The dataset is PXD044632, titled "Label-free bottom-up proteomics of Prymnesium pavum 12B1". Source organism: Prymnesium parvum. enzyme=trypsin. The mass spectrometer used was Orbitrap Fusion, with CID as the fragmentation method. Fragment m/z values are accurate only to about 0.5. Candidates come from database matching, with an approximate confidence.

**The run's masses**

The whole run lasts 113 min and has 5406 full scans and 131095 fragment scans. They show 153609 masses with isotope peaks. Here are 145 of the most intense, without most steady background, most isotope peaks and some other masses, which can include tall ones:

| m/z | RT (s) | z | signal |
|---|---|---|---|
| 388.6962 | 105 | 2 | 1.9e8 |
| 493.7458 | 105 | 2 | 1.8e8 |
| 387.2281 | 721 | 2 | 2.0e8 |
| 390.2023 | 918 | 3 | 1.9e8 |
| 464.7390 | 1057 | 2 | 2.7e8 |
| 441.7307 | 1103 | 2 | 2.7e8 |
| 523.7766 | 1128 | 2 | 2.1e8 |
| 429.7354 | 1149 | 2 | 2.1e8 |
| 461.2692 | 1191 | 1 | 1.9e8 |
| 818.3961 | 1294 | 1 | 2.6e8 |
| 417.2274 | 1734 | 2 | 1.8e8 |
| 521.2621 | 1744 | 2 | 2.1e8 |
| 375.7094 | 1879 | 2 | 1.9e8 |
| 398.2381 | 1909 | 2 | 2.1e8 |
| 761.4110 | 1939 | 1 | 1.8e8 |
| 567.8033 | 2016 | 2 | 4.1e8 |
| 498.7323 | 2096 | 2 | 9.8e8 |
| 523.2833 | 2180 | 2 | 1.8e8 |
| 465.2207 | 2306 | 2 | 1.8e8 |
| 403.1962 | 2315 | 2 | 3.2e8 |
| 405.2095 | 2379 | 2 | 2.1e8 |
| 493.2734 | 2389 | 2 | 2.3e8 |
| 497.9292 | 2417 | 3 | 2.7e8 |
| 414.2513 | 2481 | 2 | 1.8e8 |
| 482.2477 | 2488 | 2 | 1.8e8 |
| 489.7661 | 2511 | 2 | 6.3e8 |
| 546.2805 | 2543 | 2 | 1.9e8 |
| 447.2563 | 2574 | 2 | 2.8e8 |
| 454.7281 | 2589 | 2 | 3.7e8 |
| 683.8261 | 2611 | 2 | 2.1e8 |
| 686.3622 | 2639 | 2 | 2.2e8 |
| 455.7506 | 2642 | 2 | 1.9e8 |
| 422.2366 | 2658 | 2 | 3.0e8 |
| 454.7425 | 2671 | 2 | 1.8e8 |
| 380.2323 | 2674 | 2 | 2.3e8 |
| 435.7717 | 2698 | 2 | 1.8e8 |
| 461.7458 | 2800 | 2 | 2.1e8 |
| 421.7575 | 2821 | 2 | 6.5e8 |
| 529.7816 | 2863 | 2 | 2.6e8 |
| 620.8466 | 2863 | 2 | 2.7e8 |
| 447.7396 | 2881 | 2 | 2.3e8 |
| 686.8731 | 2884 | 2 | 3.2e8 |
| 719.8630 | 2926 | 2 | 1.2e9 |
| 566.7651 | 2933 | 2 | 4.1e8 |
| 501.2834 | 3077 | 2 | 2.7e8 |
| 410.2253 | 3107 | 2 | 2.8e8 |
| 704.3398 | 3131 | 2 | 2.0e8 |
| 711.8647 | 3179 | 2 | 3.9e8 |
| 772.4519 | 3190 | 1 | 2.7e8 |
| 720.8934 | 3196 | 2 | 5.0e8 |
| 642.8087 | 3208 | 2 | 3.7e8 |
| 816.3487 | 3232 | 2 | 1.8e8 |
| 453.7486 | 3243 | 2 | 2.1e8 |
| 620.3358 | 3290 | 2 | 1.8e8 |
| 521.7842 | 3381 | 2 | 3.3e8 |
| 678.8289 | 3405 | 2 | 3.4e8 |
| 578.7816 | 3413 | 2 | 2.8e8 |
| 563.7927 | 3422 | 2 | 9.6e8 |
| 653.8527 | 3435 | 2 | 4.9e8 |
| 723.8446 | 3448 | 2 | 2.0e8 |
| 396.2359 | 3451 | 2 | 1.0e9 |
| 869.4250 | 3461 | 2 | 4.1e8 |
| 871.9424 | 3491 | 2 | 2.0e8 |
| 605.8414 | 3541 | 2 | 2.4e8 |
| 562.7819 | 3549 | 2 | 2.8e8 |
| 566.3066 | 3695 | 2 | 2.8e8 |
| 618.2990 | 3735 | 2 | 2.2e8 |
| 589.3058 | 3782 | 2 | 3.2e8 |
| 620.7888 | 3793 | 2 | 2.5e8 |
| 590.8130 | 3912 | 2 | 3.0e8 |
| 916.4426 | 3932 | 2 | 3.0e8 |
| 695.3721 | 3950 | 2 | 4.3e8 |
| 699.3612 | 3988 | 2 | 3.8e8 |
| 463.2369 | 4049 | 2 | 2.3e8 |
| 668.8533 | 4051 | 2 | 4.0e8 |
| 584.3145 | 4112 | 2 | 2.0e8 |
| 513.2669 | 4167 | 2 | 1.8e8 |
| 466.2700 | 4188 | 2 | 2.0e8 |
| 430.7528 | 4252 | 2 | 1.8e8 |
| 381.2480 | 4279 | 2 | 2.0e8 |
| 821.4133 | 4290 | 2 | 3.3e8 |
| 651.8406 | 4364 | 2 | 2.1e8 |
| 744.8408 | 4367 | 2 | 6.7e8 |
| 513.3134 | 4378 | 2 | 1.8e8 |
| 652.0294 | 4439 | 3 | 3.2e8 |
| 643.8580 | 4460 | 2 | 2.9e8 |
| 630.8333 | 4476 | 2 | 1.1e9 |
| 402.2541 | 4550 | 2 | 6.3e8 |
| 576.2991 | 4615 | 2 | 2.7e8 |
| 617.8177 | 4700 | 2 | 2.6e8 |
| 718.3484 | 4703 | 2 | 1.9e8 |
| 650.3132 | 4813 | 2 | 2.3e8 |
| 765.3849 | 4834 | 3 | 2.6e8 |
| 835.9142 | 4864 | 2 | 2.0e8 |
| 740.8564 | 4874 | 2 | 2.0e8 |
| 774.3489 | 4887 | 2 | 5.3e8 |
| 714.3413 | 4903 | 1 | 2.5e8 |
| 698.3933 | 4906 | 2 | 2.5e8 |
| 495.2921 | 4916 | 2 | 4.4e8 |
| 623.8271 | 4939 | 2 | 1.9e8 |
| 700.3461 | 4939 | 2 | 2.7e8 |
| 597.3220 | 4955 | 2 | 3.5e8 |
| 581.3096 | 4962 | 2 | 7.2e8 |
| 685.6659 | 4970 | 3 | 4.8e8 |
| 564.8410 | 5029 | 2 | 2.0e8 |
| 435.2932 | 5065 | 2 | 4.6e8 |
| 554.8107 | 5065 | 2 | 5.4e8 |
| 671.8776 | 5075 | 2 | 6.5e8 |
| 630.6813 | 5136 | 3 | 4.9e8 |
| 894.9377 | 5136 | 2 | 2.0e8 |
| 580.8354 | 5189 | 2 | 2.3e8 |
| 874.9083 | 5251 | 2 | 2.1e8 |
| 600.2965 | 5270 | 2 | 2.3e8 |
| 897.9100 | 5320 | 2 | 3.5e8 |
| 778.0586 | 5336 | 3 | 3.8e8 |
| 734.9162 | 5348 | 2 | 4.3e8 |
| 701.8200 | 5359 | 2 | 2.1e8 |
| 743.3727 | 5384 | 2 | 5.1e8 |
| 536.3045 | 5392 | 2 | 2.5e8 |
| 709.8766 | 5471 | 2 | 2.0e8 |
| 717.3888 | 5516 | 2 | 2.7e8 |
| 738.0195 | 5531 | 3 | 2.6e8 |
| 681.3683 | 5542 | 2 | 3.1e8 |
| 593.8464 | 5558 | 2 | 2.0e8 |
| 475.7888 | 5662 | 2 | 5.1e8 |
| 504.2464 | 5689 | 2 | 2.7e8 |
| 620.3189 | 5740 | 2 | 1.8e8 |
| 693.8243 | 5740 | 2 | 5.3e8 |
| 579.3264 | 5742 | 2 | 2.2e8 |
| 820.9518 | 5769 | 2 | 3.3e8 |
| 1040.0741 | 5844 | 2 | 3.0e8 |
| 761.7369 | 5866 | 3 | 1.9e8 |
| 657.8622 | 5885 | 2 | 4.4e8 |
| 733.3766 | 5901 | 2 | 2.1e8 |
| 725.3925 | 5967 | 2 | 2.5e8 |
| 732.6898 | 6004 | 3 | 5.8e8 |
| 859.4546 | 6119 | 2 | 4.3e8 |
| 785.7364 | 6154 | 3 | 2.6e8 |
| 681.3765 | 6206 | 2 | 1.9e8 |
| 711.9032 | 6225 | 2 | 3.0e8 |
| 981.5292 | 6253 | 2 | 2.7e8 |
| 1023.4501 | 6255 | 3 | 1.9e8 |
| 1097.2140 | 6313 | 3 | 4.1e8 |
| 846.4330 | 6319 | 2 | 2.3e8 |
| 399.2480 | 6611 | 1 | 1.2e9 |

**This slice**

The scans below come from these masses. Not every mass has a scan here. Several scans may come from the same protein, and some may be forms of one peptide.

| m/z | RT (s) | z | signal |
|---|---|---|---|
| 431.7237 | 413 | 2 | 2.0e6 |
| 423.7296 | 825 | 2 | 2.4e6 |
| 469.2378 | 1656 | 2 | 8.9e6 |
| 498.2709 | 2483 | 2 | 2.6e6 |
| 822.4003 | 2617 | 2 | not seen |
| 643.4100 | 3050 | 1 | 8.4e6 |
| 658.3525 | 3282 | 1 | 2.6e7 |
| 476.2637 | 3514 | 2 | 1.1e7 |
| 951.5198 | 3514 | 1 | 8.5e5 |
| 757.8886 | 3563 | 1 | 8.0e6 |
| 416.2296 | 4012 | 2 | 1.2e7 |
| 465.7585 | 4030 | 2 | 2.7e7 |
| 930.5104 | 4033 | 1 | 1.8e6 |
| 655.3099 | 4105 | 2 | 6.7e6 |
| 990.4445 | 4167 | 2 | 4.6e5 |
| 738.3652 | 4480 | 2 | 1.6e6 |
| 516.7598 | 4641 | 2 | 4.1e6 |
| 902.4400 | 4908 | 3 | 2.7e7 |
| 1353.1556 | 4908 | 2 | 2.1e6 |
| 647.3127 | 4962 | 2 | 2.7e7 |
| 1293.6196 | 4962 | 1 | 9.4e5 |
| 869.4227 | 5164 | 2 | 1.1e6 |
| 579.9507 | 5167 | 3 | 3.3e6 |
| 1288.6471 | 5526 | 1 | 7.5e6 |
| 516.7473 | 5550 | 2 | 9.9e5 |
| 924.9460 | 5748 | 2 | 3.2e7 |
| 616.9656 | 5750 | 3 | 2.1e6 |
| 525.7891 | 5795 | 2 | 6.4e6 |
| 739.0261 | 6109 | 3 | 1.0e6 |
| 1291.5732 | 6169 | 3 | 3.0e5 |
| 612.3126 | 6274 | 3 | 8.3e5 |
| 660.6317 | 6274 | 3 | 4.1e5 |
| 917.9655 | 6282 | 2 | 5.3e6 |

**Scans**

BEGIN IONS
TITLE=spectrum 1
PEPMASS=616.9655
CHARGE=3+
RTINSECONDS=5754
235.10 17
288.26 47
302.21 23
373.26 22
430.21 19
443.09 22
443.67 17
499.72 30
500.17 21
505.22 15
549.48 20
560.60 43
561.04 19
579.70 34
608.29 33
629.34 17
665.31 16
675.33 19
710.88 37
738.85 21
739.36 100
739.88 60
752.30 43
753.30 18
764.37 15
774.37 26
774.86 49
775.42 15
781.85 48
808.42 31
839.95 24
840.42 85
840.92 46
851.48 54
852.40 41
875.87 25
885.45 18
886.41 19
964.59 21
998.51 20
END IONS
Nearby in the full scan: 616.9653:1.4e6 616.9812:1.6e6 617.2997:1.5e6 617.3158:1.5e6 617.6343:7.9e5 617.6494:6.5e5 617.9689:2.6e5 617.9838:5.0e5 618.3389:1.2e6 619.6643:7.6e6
Labelled peaks: 505.22 is y4; 665.31 is y5 +C(+57.02); 752.30 is y6 +S; 851.48 is y7 +V; 964.59 is y8 +I; 235.10 is b2 +FS; 675.33 is b7; 885.45 is b9 +PL; 443.67 is b9++; 998.51 is b10 +I; 499.72 is b10++; 549.48 is b11++ +V; 430.21 is y3-H2O; 753.30 is y6 iso1
Call: FSPSAANPLIVSC(+57.02)GWDK (confidence 0.99)

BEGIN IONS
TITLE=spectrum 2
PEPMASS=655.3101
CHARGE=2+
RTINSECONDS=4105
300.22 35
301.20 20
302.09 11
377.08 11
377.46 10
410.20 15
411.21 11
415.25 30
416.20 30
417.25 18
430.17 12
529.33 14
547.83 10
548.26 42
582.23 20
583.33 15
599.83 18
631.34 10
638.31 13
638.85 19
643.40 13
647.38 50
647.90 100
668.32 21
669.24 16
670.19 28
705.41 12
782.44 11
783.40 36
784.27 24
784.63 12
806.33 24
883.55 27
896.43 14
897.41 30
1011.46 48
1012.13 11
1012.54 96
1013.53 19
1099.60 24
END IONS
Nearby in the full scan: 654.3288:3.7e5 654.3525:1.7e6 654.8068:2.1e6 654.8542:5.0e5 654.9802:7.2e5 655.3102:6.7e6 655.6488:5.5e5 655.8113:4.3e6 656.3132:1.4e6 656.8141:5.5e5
Labelled peaks: 377.08 is y3 +TTR; 668.32 is y6 +SGM(+15.99); 782.44 is y7 +N; 300.22 is b2 +LW; 415.25 is b3 +D
Call: LWDLNSGM(+15.99)TTR (confidence 0.90)

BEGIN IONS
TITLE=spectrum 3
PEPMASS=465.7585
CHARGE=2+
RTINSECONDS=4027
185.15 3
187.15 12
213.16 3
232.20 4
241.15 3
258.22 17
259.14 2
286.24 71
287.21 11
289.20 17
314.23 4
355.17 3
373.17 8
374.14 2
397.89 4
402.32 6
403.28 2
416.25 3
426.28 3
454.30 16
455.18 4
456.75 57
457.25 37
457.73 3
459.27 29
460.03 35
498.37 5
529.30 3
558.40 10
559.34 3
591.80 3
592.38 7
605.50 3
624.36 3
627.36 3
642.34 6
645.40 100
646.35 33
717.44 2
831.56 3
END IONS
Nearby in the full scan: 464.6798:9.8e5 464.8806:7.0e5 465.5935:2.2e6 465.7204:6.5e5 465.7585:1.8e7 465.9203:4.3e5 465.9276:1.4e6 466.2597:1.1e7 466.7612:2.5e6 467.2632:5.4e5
Labelled peaks: 232.20 is y2 +GR; 289.20 is y3 +G; 402.32 is y4 +I; 459.27 is y5 +G; 558.40 is y6 +V; 645.40 is y7 +S; 831.56 is y8 +W; 416.25 is y8++; 286.24 is b2 +VW; 373.17 is b3 +S; 529.30 is b5 +VG; 642.34 is b6 +I; 627.36 is y7-H2O; 355.17 is b3-H2O; 454.30 is b4-H2O; 624.36 is b6-H2O; 258.22 is a2; 456.75 is precursor-H2O++; 374.14 is b3 iso1; 403.28 is y4 iso1; 455.18 is b4-H2O iso1; 559.34 is y6 iso1; 646.35 is y7 iso1
Call: VWSVGIGGR (confidence 0.99)

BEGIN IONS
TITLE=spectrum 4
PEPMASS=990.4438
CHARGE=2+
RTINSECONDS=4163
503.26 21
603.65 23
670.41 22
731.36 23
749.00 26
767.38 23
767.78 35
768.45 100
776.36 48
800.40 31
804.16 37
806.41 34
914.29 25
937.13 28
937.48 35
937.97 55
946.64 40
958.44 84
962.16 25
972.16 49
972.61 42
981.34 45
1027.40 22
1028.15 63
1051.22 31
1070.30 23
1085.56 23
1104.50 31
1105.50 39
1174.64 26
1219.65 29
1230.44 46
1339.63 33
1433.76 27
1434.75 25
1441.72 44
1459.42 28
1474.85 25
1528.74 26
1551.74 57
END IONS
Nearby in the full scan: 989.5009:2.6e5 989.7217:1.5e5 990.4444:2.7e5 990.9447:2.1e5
Labelled peaks: 806.41 is y6; 1230.44 is y10; 1174.64 is b10; 1459.42 is b12 +WV; 503.26 is y4-H2O; 1027.40 is b9-H2O; 1528.74 is b13-H2O; 981.34 is precursor-H2O++
Call: YTIQEDGHTEWVSC(+57.02)VR (confidence 0.90)

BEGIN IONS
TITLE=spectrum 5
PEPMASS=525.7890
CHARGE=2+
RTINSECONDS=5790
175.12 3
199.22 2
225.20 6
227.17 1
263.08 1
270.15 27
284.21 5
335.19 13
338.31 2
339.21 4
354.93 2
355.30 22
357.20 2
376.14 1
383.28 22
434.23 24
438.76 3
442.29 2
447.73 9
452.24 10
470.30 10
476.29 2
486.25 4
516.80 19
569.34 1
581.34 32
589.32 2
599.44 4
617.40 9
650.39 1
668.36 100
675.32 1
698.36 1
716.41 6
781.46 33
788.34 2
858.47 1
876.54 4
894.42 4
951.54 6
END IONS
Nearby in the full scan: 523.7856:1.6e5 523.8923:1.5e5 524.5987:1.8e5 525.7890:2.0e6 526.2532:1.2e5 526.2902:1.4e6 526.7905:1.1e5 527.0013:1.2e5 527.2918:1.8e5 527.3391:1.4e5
Labelled peaks: 175.12 is y1 +R; 335.19 is y2 +C(+57.02); 434.23 is y3 +V; 581.34 is y4 +F; 668.36 is y5 +S; 781.46 is y6 +L; 894.42 is y7 +L; 447.73 is y7++; 951.54 is y8 +G; 270.15 is b3 +VGL; 383.28 is b4 +L; 470.30 is b5 +S; 617.40 is b6 +F; 716.41 is b7 +V; 452.24 is b5-H2O; 599.44 is b6-H2O; 858.47 is b8-H2O; 355.30 is a4; 442.29 is a5; 516.80 is precursor-H2O++
Call: VGLLSFVC(+57.02)R (confidence 0.99)

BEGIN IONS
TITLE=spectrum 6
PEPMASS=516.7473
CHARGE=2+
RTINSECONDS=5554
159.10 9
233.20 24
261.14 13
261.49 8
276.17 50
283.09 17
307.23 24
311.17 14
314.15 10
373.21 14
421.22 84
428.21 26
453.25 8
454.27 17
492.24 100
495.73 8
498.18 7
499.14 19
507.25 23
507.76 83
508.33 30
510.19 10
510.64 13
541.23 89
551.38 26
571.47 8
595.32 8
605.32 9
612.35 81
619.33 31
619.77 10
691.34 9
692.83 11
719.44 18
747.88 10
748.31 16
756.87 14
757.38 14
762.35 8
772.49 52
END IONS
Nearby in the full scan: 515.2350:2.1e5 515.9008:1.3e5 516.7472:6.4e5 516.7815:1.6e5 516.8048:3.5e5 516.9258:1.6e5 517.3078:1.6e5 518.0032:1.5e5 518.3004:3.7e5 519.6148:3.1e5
Labelled peaks: 307.23 is y2 +C(+57.02)K; 421.22 is y3 +N; 492.24 is y4 +A; 605.32 is y5 +L; 719.44 is y6 +N; 453.25 is y7++ +W; 314.15 is b2 +(+27.99)-VW; 428.21 is b3 +N; 541.23 is b4 +L; 612.35 is b5 +A; 595.32 is b5-NH3; 507.76 is precursor-H2O++; 159.10 is imm W
Call: (+27.99)-VWNLANC(+57.02)K (confidence 0.90)

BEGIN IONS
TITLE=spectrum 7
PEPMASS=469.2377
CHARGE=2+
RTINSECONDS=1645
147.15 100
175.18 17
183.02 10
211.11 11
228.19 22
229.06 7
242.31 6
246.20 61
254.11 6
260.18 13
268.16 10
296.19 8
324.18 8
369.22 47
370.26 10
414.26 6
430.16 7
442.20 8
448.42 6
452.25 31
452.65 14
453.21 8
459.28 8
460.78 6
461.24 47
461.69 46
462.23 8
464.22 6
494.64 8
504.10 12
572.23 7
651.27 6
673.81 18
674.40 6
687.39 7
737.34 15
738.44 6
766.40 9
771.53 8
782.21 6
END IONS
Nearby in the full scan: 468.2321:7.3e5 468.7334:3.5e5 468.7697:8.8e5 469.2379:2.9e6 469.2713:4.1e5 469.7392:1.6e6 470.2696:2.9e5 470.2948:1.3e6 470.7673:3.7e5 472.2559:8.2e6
Labelled peaks: none made
Call: no peptide assigned

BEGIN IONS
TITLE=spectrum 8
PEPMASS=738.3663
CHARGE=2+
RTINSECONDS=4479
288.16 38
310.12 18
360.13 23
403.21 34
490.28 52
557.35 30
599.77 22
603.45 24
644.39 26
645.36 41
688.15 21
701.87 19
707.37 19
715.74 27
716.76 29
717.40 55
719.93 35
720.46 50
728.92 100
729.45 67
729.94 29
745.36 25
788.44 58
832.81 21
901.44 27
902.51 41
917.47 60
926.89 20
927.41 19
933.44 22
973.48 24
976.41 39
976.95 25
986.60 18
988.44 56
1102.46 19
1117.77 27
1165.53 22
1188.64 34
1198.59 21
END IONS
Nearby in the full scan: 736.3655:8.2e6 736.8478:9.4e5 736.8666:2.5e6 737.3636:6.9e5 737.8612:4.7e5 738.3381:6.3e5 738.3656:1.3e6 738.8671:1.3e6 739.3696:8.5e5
Labelled peaks: 403.21 is y3 +DLR; 490.28 is y4 +S; 603.45 is y5 +L; 717.40 is y6 +N; 788.44 is y7 +A; 917.47 is y8 +E; 988.44 is y9 +A; 1188.64 is y11 +AE; 986.60 is b10; 288.16 is b3 or y2; 728.92 is precursor-H2O++
Call: LSSAEAEANLSDLR (confidence 0.99)

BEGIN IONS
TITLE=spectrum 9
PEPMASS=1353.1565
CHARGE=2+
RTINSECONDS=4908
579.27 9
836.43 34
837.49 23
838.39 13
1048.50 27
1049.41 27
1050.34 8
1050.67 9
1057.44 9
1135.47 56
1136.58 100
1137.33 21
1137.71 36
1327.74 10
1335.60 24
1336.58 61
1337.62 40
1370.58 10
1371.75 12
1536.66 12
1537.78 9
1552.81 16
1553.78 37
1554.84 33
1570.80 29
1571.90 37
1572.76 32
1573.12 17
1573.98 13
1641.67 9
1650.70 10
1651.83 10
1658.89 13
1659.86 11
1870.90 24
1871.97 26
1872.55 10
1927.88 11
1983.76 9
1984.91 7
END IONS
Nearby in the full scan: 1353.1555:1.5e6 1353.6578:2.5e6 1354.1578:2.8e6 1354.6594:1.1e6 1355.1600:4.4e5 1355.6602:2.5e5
Labelled peaks: 579.27 is y6; 836.43 is y9 +GSL; 1048.50 is y11 +PD; 1135.47 is y12 +S; 1335.60 is y14 +TV; 1370.58 is b13; 1570.80 is b15 +TV; 1552.81 is b15-H2O; 1553.78 is b15-NH3; 837.49 is y9 iso1; 1554.84 is b15-NH3 iso1
Call: TNLVGHTGYLNTVTVSPDGSLC(+57.02)ASGGK (confidence 0.60)

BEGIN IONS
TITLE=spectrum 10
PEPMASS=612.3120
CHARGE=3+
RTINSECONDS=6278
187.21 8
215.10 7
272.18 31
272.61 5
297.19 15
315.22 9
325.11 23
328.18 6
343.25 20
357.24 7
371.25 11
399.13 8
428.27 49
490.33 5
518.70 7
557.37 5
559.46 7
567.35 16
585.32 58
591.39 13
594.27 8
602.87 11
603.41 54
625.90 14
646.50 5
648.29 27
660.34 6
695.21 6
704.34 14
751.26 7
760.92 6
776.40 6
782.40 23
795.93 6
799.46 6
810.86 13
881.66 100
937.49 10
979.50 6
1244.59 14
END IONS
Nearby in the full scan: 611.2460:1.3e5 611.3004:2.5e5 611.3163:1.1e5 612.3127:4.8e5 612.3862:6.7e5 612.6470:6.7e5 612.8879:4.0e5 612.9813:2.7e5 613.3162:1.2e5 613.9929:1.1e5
Labelled peaks: 272.18 is y2 +PR; 371.25 is y3 +V; 428.27 is y4 +G; 591.39 is y5 +Y; 648.29 is y6 +G; 518.70 is y10++; 625.90 is y12++ +TL; 810.86 is y15++ +IAW; 215.10 is b2 +TI; 328.18 is b3 +I; 399.13 is b4 +A; 585.32 is b5 +W; 799.46 is b7 +TL; 594.27 is b11++; 1244.59 is b12 +G; 704.34 is b13++ +Y; 782.40 is b15++ +GV; 567.35 is b5-H2O; 187.21 is a2; 557.37 is a5
Call: TIIAWTLDGSEGYGVPR (confidence 0.99)

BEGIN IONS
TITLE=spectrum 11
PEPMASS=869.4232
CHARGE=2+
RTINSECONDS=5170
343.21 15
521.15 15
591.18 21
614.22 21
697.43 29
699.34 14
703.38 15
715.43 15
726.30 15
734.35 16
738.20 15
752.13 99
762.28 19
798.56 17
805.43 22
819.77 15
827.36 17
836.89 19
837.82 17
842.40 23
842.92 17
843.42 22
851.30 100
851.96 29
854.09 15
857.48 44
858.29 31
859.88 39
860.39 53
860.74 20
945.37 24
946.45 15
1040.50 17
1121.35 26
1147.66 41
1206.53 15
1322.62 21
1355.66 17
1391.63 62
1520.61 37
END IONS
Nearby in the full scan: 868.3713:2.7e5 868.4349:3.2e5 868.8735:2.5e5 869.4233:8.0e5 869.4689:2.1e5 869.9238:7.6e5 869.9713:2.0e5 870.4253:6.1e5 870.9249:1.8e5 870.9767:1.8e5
Labelled peaks: 591.18 is y5; 1121.35 is y9; 1355.66 is y11 +SF; 819.77 is y14++ +GLL; 1147.66 is b10; 1391.63 is b12 +ED; 1520.61 is b13 +E; 860.39 is precursor-H2O++
Call: VGLLSFVC(+57.02)RDEDEAK (confidence 0.99)

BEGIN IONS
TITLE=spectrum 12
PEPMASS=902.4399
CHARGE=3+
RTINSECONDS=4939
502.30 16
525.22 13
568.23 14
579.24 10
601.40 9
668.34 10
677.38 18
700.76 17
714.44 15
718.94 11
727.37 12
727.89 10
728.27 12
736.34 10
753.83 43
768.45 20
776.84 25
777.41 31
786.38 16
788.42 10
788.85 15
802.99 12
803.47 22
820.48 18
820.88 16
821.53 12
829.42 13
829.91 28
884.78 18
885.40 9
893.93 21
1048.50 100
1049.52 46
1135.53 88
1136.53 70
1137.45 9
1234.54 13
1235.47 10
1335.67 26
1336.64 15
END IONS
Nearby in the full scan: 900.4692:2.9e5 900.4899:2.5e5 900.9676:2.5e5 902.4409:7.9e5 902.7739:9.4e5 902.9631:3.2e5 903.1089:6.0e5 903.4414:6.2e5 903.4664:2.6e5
Labelled peaks: 579.24 is y6; 1048.50 is y11; 1135.53 is y12 +S; 1234.54 is y13 +V; 1335.67 is y14 +T; 668.34 is y14++; 768.45 is y16++ +TV; 736.34 is b14++; 786.38 is b15++ +V; 829.91 is b16++ +S; 727.37 is b14-H2O++; 820.48 is b16-H2O++; 1049.52 is y11 iso1; 1136.53 is y12 iso1; 1235.47 is y13 iso1; 1336.64 is y14 iso1
Call: TNLVGHTGYLNTVTVSPDGSLC(+57.02)ASGGK (confidence 0.60)

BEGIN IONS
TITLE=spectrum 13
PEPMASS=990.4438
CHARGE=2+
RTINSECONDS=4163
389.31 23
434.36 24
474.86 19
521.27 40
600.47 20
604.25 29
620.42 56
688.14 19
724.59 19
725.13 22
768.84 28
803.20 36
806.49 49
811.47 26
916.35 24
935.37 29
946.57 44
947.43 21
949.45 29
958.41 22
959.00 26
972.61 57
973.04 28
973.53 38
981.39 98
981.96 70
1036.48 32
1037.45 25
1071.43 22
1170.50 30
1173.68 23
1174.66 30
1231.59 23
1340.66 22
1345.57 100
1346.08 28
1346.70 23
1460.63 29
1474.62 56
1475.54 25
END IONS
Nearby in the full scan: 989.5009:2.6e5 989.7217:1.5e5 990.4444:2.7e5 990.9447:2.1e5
Labelled peaks: 434.36 is y3 +C(+57.02)VR; 521.27 is y4 +S; 620.42 is y5 +V; 806.49 is y6 +W; 935.37 is y7 +E; 1036.48 is y8 +T; 1173.68 is y9 +H; 1345.57 is y11 +DG; 1474.62 is y12 +E; 1174.66 is b10; 981.39 is precursor-H2O++; 1037.45 is y8 iso1; 1475.54 is y12 iso1
Call: YTIQEDGHTEWVSC(+57.02)VR (confidence 0.99)

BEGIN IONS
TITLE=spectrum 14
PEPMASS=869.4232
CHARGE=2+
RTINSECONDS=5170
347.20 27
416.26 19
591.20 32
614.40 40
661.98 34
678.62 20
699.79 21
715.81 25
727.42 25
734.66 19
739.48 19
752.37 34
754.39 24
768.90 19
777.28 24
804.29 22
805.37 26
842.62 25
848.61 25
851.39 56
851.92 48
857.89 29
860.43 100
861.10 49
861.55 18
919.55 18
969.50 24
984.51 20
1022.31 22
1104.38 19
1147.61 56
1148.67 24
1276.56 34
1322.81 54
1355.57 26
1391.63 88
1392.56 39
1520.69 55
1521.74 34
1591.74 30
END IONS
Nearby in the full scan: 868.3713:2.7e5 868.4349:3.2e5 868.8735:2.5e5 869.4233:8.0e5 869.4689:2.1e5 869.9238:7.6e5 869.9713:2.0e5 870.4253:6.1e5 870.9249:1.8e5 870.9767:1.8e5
Same precursor as scan 11 and at about the same time. Recurring here: scan 11's b10, b12, b13, y5 and y11.
Labelled peaks: 347.20 is y3 +EAK; 591.20 is y5 +ED; 1022.31 is y8 +C(+57.02)RD; 1355.57 is y11 +SFV; 678.62 is y11++; 1147.61 is b10; 1276.56 is b11 +E; 1391.63 is b12 +D; 1520.69 is b13 +E; 1591.74 is b14 +A; 1104.38 is y9-NH3; 860.43 is precursor-H2O++; 1148.67 is b10 iso1; 1392.56 is b12 iso1; 1521.74 is b13 iso1
Call: VGLLSFVC(+57.02)RDEDEAK (confidence 0.99)

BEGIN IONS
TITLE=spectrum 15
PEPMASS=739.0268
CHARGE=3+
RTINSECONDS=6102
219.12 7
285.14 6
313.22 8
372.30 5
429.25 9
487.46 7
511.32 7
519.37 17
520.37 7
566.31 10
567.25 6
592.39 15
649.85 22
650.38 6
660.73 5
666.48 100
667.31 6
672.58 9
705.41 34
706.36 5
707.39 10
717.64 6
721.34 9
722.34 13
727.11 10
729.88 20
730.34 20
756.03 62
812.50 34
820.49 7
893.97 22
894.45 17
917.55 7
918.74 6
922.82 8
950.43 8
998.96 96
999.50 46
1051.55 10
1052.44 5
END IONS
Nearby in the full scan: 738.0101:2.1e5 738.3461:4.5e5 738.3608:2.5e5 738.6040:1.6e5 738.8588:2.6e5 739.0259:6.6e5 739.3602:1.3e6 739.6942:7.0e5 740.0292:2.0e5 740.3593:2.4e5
Labelled peaks: 372.30 is y9+++; 649.85 is y11++ +PS; 707.39 is y12++ +D; 756.03 is y13++ +P; 812.50 is y14++ +L; 893.97 is y15++ +Y; 950.43 is y16++ +I; 998.96 is y17++ +P; 666.48 is y17+++; 219.12 is b2 +M(+15.99)A; 429.25 is b4 +PI; 592.39 is b5 +Y; 705.41 is b6 +L; 917.55 is b8 +PD; 729.88 is b13++; 706.36 is b6 iso1
Call: M(+15.99)APIYLPDPSWGNHANIFR (confidence 0.90)

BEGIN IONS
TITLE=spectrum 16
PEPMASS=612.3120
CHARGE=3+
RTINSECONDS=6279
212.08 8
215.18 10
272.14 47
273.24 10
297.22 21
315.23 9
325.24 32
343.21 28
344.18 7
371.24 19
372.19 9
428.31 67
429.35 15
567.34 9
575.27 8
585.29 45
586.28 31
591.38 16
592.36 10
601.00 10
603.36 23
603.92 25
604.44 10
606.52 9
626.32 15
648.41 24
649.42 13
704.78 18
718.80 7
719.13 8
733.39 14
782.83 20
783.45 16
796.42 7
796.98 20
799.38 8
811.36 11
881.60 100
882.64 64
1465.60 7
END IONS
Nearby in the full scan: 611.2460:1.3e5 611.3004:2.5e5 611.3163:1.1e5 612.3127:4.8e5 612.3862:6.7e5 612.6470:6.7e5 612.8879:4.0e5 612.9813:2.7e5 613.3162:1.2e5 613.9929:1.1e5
Same precursor as scan 10 and at about the same time. Recurring here: that scan's b7, b13++, b15++, y2, y3, y4, y5 and y6.
Labelled peaks: 272.14 is y2 +PR; 371.24 is y3 +V; 428.31 is y4 +G; 591.38 is y5 +Y; 648.41 is y6 +G; 575.27 is y11++; 719.13 is y13++ +WT; 811.36 is y15++ +IA; 215.18 is b2 +TI; 799.38 is b7; 704.78 is b13++; 782.83 is b15++ +GV; 567.34 is b5-H2O; 585.29 is b5 or b11-H2O++; 606.52 is precursor-H2O+++; 429.35 is y4 iso1; 649.42 is y6 iso1
Call: TIIAWTLDGSEGYGVPR (confidence 0.99)

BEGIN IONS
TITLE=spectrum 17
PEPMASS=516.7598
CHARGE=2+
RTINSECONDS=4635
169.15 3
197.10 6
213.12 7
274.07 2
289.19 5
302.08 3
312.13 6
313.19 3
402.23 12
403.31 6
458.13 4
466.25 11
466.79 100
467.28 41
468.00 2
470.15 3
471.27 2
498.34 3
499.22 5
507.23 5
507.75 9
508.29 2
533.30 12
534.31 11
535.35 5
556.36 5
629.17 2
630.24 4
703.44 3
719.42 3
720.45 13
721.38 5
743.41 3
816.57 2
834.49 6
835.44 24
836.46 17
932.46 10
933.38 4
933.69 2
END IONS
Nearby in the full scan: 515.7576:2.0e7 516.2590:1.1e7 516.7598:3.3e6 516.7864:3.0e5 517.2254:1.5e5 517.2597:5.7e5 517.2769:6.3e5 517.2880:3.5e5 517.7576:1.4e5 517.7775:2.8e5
Labelled peaks: 289.19 is y2 +NR; 743.41 is y6; 630.24 is b6; 507.75 is precursor-H2O++
Call: SSDALRNNR (confidence 0.35)

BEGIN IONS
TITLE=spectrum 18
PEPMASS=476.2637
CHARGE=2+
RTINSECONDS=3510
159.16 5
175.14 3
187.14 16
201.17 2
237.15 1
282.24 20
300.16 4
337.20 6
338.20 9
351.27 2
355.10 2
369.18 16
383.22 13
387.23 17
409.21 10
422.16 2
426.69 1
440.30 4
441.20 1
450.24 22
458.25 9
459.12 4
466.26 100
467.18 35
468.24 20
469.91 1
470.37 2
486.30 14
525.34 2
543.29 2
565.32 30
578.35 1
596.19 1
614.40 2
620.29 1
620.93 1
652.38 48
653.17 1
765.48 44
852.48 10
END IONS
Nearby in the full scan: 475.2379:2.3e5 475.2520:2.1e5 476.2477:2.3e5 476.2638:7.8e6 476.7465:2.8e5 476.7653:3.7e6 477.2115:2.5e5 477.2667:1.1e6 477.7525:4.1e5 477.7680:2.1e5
Labelled peaks: 175.14 is y1 +R; 338.20 is y2 +Y; 409.21 is y3 +A; 466.26 is y4 +G; 565.32 is y5 +V; 652.38 is y6 +S; 765.48 is y7 +L; 383.22 is y7++; 852.48 is y8 +S; 187.14 is b2 +VS; 300.16 is b3 +L; 387.23 is b4 +S; 486.30 is b5 +V; 543.29 is b6 +G; 614.40 is b7 +A; 282.24 is b3-H2O; 369.18 is b4-H2O; 525.34 is b6-H2O; 159.16 is a2
Call: VSLSVGAYR (confidence 0.99)

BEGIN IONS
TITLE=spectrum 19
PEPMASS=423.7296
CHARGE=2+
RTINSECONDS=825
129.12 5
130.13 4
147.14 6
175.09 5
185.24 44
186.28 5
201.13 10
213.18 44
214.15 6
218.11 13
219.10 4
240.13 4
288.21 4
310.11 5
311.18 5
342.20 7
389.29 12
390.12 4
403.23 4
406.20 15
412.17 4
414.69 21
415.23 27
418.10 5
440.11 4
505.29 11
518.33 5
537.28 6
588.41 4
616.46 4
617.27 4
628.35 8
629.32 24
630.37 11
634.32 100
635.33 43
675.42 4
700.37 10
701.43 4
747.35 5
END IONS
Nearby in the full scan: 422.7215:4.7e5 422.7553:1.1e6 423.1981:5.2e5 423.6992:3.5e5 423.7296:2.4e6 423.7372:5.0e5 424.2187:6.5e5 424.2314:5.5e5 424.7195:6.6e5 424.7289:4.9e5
Labelled peaks: 147.14 is y1 +K; 218.11 is y2 +A; 505.29 is y5 +ATD; 634.32 is y6 +E; 747.35 is y7 +I; 213.18 is b2 +VI; 342.20 is b3 +E; 629.32 is b6 +ATD; 700.37 is b7 +A; 129.12 is y1-H2O; 201.13 is y2-NH3; 185.24 is a2; 414.69 is precursor-H2O++; 630.37 is b6 iso1; 635.33 is y6 iso1; 701.43 is b7 iso1
Call: VIEATDAK (confidence 0.99)

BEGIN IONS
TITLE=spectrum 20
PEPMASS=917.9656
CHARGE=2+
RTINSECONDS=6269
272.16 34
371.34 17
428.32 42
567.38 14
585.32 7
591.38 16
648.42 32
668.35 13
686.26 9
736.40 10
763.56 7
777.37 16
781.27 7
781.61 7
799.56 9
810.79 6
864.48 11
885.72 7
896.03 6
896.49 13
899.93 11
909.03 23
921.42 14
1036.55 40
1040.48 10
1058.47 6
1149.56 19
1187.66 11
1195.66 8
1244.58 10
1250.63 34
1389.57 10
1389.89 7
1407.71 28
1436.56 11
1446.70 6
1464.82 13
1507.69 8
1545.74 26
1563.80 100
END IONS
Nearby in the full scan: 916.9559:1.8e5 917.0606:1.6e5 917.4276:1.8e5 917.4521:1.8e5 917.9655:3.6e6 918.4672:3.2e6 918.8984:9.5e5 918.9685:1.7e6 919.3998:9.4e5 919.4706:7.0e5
Same neutral mass as scan 10, in a different charge state and at about the same time. Recurring here: scan 10's b7, b12, y2, y3, y4, y5, y6 and y15++.
Labelled peaks: 272.16 is y2 +PR; 371.34 is y3 +V; 428.32 is y4 +G; 591.38 is y5 +Y; 648.42 is y6 +G; 777.37 is y7 +E; 864.48 is y8 +S; 921.42 is y9 +G; 1036.55 is y10 +D; 1149.56 is y11 +L; 1250.63 is y12 +T; 1436.56 is y13 +W; 1507.69 is y14 +A; 810.79 is y15++ +I; 585.32 is b5; 686.26 is b6 +T; 799.56 is b7 +L; 1058.47 is b10 +DGS; 1187.66 is b11 +E; 1244.58 is b12 +G; 1407.71 is b13 +Y; 1464.82 is b14 +G; 1563.80 is b15 +V; 567.38 is b5-H2O; 668.35 is b6-H2O; 781.61 is b7-H2O; 896.49 is b8-H2O; 1040.48 is b10-H2O; 1389.89 is b13-H2O; 1446.70 is b14-H2O; 1545.74 is b15-H2O; 909.03 is precursor-H2O++
Call: TIIAWTLDGSEGYGVPR (confidence 0.99)

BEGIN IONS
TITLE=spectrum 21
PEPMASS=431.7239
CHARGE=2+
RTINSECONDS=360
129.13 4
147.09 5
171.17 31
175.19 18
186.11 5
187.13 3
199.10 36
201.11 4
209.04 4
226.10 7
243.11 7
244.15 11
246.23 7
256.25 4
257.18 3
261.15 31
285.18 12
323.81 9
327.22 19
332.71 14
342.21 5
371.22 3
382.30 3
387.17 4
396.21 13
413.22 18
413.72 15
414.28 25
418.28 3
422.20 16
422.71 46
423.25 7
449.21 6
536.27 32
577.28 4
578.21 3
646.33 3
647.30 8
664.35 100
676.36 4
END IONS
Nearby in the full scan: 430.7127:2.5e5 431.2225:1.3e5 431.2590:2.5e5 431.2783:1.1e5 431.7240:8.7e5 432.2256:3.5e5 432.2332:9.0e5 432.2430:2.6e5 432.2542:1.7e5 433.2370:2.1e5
Labelled peaks: 147.09 is y1 +K; 261.15 is y2 +N; 449.21 is y4 +GM; 536.27 is y5 +S; 664.35 is y6 +Q; 332.71 is y6++; 382.30 is y7++ +V; 199.10 is b2 +VV; 327.22 is b3 +Q; 414.28 is b4 +S; 129.13 is y1-H2O; 243.11 is y2-H2O; 244.15 is y2-NH3; 646.33 is y6-H2O; 647.30 is y6-NH3; 323.81 is y6-H2O++; 396.21 is b4-H2O; 171.17 is a2; 422.71 is precursor-H2O++
Call: VVQSGMNK (confidence 0.99)

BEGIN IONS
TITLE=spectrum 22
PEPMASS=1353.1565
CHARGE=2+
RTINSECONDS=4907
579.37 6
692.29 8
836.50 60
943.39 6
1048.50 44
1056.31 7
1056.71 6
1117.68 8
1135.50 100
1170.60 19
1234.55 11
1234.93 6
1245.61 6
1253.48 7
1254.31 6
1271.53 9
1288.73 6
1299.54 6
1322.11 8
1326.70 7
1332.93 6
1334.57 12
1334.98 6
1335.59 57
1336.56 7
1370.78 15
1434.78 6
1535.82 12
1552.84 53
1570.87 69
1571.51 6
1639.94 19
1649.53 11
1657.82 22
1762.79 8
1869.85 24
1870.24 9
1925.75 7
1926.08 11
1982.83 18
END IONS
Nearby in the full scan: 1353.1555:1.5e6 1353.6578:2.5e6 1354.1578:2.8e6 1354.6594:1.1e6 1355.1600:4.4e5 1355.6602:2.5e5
Labelled peaks: 579.37 is y6; 692.29 is y7 +L; 836.50 is y9 +GS; 1048.50 is y11 +PD; 1135.50 is y12 +S; 1234.55 is y13 +V; 1335.59 is y14 +T; 1434.78 is y15 +V; 1535.82 is y16 +T; 1649.53 is y17 +N; 1762.79 is y18 +L; 1926.08 is y19 +Y; 1982.83 is y20 +G; 1245.61 is y25++; 943.39 is b9; 1056.31 is b10 +L; 1170.60 is b11 +N; 1271.53 is b12 +T; 1370.78 is b13 +V; 1570.87 is b15 +TV; 1657.82 is b16 +S; 1869.85 is b18 +PD; 1253.48 is b12-H2O; 1552.84 is b15-H2O; 1639.94 is b16-H2O; 1254.31 is b12-H2O iso1; 1336.56 is y14 iso1
Call: TNLVGHTGYLNTVTVSPDGSLC(+57.02)ASGGK (confidence 0.99)

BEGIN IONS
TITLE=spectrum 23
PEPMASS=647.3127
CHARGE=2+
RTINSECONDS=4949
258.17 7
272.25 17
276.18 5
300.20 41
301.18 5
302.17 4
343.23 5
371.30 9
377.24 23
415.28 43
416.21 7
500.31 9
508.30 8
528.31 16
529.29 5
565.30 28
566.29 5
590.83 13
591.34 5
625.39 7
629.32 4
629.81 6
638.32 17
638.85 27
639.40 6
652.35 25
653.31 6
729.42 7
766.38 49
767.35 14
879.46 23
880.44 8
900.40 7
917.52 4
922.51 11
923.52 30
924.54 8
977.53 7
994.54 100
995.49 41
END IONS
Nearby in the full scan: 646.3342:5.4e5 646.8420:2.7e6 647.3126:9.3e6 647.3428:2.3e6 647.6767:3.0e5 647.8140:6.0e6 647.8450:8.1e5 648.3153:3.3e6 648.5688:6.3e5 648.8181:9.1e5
Against scan 2, the neutral mass is about 15.99 Da lighter. The peaks in common include that scan's b2, b3 and y3. Moved by the same mass: scan 2's y6 to 652.35, y7 to 766.38.
Labelled peaks: 276.18 is y2 +TR; 377.24 is y3 +T; 508.30 is y4 +M; 565.30 is y5 +G; 652.35 is y6 +S; 766.38 is y7 +N; 879.46 is y8 +L; 994.54 is y9 +D; 590.83 is y10++ +W; 300.20 is b2 +LW; 415.28 is b3 +D; 528.31 is b4 +L; 729.42 is b6 +NS; 917.52 is b8 +GM; 258.17 is y2-H2O; 977.53 is y9-NH3; 625.39 is b5-NH3; 900.40 is b8-NH3; 272.25 is a2; 500.31 is a4; 638.32 is precursor-H2O++; 416.21 is b3 iso1; 529.29 is b4 iso1; 566.29 is y5 iso1; 653.31 is y6 iso1; 767.35 is y7 iso1; 880.44 is y8 iso1; 995.49 is y9 iso1
Call: LWDLNSGMTTR (confidence 0.99)

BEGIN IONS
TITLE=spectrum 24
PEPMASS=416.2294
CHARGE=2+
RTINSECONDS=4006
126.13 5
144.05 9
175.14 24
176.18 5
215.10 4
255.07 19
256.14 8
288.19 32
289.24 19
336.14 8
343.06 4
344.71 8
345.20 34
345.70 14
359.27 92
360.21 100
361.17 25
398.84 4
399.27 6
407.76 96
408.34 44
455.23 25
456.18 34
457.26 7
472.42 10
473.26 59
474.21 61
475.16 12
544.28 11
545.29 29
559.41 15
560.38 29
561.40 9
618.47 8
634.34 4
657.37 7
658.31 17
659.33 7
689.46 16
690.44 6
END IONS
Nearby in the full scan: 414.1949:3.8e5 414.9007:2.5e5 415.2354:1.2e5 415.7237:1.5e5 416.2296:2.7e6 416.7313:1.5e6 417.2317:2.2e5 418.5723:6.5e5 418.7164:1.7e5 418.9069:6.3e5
Labelled peaks: 175.14 is y1 +R; 288.19 is y2 +L; 359.27 is y3 +A; 472.42 is y4 +L; 559.41 is y5 +S; 345.20 is y6++ +E; 144.05 is b1 +(+42.01)-T; 360.21 is b3 +ES; 473.26 is b4 +L; 544.28 is b5 +A; 657.37 is b6 +L; 255.07 is b2-H2O; 455.23 is b4-H2O; 361.17 is b3 iso1
Call: (+42.01)-TESLALR (confidence 0.99)

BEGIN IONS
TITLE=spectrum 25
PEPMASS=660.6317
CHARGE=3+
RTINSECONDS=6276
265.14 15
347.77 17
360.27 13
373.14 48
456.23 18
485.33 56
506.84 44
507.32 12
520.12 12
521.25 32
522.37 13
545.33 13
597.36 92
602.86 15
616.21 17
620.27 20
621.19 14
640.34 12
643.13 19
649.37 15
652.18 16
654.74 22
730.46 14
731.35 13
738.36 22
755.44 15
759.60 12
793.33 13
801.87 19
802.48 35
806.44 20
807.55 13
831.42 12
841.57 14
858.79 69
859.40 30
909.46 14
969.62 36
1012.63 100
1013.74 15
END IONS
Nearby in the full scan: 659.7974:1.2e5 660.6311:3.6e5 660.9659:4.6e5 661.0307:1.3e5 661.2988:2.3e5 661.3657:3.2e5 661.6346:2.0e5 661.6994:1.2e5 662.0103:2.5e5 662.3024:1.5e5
Same neutral mass as scan 13, in a different charge state, but 35 min later. Recurring here: that scan's y4, y5 and y6.
Labelled peaks: 521.25 is y4; 620.27 is y5 +V; 806.44 is y6 +W; 616.21 is y10++; 801.87 is y13++ +QED; 858.79 is y14++ +I; 265.14 is b2 +YT; 730.46 is b12++; 360.27 is b3-H2O; 654.74 is precursor-H2O+++; 522.37 is y4 iso1; 807.55 is y6 iso1
Call: YTIQEDGHTEWVSC(+57.02)VR (confidence 0.90)

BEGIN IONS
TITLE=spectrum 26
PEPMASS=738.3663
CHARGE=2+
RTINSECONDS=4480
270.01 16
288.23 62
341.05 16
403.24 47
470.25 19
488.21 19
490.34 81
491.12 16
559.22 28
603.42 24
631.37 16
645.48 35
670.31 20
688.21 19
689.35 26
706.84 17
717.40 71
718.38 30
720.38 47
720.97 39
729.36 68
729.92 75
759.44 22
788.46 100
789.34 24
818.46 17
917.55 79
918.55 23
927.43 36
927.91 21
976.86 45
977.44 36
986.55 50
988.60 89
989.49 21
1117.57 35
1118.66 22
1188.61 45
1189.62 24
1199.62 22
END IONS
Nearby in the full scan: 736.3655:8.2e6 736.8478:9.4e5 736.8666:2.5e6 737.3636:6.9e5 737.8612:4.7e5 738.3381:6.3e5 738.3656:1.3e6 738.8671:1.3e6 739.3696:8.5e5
Same precursor as scan 8 and at about the same time. Recurring here: scan 8's y3, y4, y5, y6, y7, y8, y9 and y11.
Labelled peaks: 403.24 is y3 +DLR; 490.34 is y4 +S; 603.42 is y5 +L; 717.40 is y6 +N; 788.46 is y7 +A; 917.55 is y8 +E; 988.60 is y9 +A; 1117.57 is y10 +E; 1188.61 is y11 +A; 488.21 is b5; 759.44 is b8 +AEA; 986.55 is b10 +NL; 470.25 is b5-H2O; 670.31 is b7-H2O; 288.23 is y2 or b3; 559.22 is b6 or y10++; 729.36 is precursor-H2O++; 718.38 is y6 iso1; 789.34 is y7 iso1; 918.55 is y8 iso1; 989.49 is y9 iso1; 1118.66 is y10 iso1; 1189.62 is y11 iso1
Call: LSSAEAEANLSDLR (confidence 0.99)

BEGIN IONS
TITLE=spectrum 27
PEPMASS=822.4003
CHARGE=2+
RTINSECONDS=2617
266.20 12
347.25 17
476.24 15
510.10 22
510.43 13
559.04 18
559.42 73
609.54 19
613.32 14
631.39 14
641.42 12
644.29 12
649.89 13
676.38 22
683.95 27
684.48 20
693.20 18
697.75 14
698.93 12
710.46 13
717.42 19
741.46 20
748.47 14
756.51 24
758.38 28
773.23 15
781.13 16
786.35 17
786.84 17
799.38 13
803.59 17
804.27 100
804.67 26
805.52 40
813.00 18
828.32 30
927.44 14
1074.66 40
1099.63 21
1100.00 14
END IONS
Labelled peaks: 684.48 is y6; 741.46 is y7 +G; 828.32 is y8 +S; 927.44 is y9 +V; 1074.66 is y10 +F; 773.23 is y14++; 717.42 is b6; 266.20 is y2-H2O; 799.38 is b7-NH3
Call: VNEQVFVSGTSDPHK (confidence 0.90)

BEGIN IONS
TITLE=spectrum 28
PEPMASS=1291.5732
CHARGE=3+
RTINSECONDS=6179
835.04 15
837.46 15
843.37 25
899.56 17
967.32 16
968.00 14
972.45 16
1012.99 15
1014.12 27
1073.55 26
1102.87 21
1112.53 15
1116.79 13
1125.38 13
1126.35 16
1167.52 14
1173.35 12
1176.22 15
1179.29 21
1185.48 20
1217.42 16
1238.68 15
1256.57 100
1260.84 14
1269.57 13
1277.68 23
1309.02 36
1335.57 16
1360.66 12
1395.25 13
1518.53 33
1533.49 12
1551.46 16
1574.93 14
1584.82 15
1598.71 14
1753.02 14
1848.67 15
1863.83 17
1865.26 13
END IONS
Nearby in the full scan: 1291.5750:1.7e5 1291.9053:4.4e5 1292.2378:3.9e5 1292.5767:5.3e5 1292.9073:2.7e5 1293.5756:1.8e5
Labelled peaks: 843.37 is y7; 972.45 is y8 +E; 1073.55 is y9 +T; 1277.68 is y11 +GF; 1012.99 is y18++; 1173.35 is y21++ +GTY; 1217.42 is y22++ +S; 1309.02 is y24++ +PS; 1518.53 is y28++; 837.46 is b8; 1185.48 is b11 +TSC(+57.02); 1256.57 is b12 +A; 1584.82 is b16; 1126.35 is b22++; 1863.83 is b35++; 1167.52 is b11-H2O; 1238.68 is b12-H2O; 1335.57 is y25-H2O++ or b13-H2O
Call: IGLSPQQITSC(+57.02)APSSGTYGC(+57.02)QGC(+57.02)QGGFTEGAYEYIK (confidence 0.90)

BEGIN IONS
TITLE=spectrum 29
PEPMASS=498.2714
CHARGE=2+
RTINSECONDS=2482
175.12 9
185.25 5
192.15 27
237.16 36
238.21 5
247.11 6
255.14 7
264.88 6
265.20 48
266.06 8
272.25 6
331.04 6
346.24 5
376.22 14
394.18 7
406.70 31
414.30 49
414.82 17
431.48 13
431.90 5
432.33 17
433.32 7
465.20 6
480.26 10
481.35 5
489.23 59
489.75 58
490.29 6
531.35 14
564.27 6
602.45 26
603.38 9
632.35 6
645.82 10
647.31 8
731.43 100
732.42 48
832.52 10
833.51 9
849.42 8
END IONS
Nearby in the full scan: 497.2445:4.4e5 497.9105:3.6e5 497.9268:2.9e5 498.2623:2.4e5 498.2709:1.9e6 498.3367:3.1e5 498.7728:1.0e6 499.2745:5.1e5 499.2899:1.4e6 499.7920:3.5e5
Labelled peaks: 432.33 is y4; 531.35 is y5 +V; 602.45 is y6 +A; 731.43 is y7 +E; 832.52 is y8 +T; 265.20 is b2 +YT; 394.18 is b3 +E; 465.20 is b4 +A; 564.27 is b5 +V; 849.42 is b8 +TAI; 247.11 is b2-H2O; 376.22 is b3-H2O; 647.31 is b6-H2O; 237.16 is a2; 489.23 is precursor-H2O++; 603.38 is y6 iso1; 732.42 is y7 iso1
Call: YTEAVTAIK (confidence 0.99)

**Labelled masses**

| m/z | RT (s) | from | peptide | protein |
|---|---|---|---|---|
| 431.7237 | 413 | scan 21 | VVQSGMNK | Aspartate aminotransferase (A0AB34JDE6) |
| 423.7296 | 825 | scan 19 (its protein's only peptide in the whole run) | VIEATDAK | Methyl-accepting transducer domain-containing protein (A0AB34IEF2) (rests on one peptide) |
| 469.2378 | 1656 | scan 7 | not assigned | - |
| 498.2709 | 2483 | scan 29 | YTEAVTAIK | Cathepsin X (A0AB34JGK4) |
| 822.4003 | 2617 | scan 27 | VNEQVFVSGTSDPHK | RNA helicase (A0AB34JYJ2) |
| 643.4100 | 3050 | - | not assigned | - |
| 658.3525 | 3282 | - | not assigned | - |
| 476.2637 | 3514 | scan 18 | VSLSVGAYR | Aspartate aminotransferase (A0AB34JDE6) |
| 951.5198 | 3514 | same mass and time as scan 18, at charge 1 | VSLSVGAYR | Aspartate aminotransferase (A0AB34JDE6) |
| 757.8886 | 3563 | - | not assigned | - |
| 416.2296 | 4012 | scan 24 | (+42.01)-TESLALR | Guanine nucleotide-binding protein subunit beta-like protein (A0AB34JS27) |
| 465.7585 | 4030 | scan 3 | VWSVGIGGR | Guanine nucleotide-binding protein subunit beta-like protein (A0AB34JS27) |
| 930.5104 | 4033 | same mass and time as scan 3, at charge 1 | VWSVGIGGR | Guanine nucleotide-binding protein subunit beta-like protein (A0AB34JS27) |
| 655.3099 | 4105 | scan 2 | LWDLNSGM(+15.99)TTR | Guanine nucleotide-binding protein subunit beta-like protein (A0AB34JS27) |
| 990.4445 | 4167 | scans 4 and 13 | YTIQEDGHTEWVSC(+57.02)VR | Guanine nucleotide-binding protein subunit beta-like protein (A0AB34JS27) |
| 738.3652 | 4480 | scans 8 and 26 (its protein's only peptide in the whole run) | LSSAEAEANLSDLR | Transcription elongation factor S-II (A0AB34IBS1) (rests on one peptide) |
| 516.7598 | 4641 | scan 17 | SSDALRNNR (only a guess) | Aspartate aminotransferase (A0AB34JDE6), if the peptide is right |
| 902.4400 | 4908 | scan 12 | TNLVGHTGYLNTVTVSPDGSLC(+57.02)ASGGK (uncertain) | Guanine nucleotide-binding protein subunit beta-like protein (A0AB34JS27), if the peptide is right |
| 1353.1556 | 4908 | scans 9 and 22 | TNLVGHTGYLNTVTVSPDGSLC(+57.02)ASGGK | Guanine nucleotide-binding protein subunit beta-like protein (A0AB34JS27) |
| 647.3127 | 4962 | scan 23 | LWDLNSGMTTR | Guanine nucleotide-binding protein subunit beta-like protein (A0AB34JS27) |
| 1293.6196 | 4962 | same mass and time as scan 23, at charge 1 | LWDLNSGMTTR | Guanine nucleotide-binding protein subunit beta-like protein (A0AB34JS27) |
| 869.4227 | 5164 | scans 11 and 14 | VGLLSFVC(+57.02)RDEDEAK | Aspartate aminotransferase (A0AB34JDE6) |
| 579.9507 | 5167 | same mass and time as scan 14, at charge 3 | VGLLSFVC(+57.02)RDEDEAK | Aspartate aminotransferase (A0AB34JDE6) |
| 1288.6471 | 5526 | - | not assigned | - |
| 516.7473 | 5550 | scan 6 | (+27.99)-VWNLANC(+57.02)K | Guanine nucleotide-binding protein subunit beta-like protein (A0AB34JS27) |
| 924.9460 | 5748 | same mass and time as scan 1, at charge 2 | FSPSAANPLIVSC(+57.02)GWDK | Guanine nucleotide-binding protein subunit beta-like protein (A0AB34JS27) |
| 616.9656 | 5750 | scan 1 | FSPSAANPLIVSC(+57.02)GWDK | Guanine nucleotide-binding protein subunit beta-like protein (A0AB34JS27) |
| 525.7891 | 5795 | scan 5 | VGLLSFVC(+57.02)R | Aspartate aminotransferase (A0AB34JDE6) |
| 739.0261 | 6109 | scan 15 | M(+15.99)APIYLPDPSWGNHANIFR | Aspartate aminotransferase (A0AB34JDE6) |
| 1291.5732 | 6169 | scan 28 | IGLSPQQITSC(+57.02)APSSGTYGC(+57.02)QGC(+57.02)QGGFTEGAYEYIK | Cathepsin X (A0AB34JGK4) |
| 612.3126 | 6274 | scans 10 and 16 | TIIAWTLDGSEGYGVPR | Guanine nucleotide-binding protein subunit beta-like protein (A0AB34JS27) |
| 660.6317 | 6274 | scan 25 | YTIQEDGHTEWVSC(+57.02)VR | Guanine nucleotide-binding protein subunit beta-like protein (A0AB34JS27) |
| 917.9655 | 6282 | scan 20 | TIIAWTLDGSEGYGVPR | Guanine nucleotide-binding protein subunit beta-like protein (A0AB34JS27) |

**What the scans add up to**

- Scans 1, 2, 3, 4, 6, 10, 13, 16, 20, 22, 23, 24 and 25: 8 peptides of Guanine nucleotide-binding protein subunit beta-like protein (AB1Y20_019284, A0AB34JS27). These scans cover residues 2-8, 39-55, 88-98, 139-171, 175-182, 185-211 and 308-316 of its 317 residues. Scans 9 and 12 may belong here too.
- Scans 5, 11, 14, 15, 18 and 21: 5 peptides of Aspartate aminotransferase (AB1Y20_003355, A0AB34JDE6). These scans cover residues 56-64, 83-90, 148-166 and 286-300 of its 428 residues. Scan 17 may belong here too.
- Scans 28 and 29: 2 peptides of Cathepsin X (AB1Y20_023508, A0AB34JGK4). These scans cover residues 126-134 and 165-200 of its 393 residues.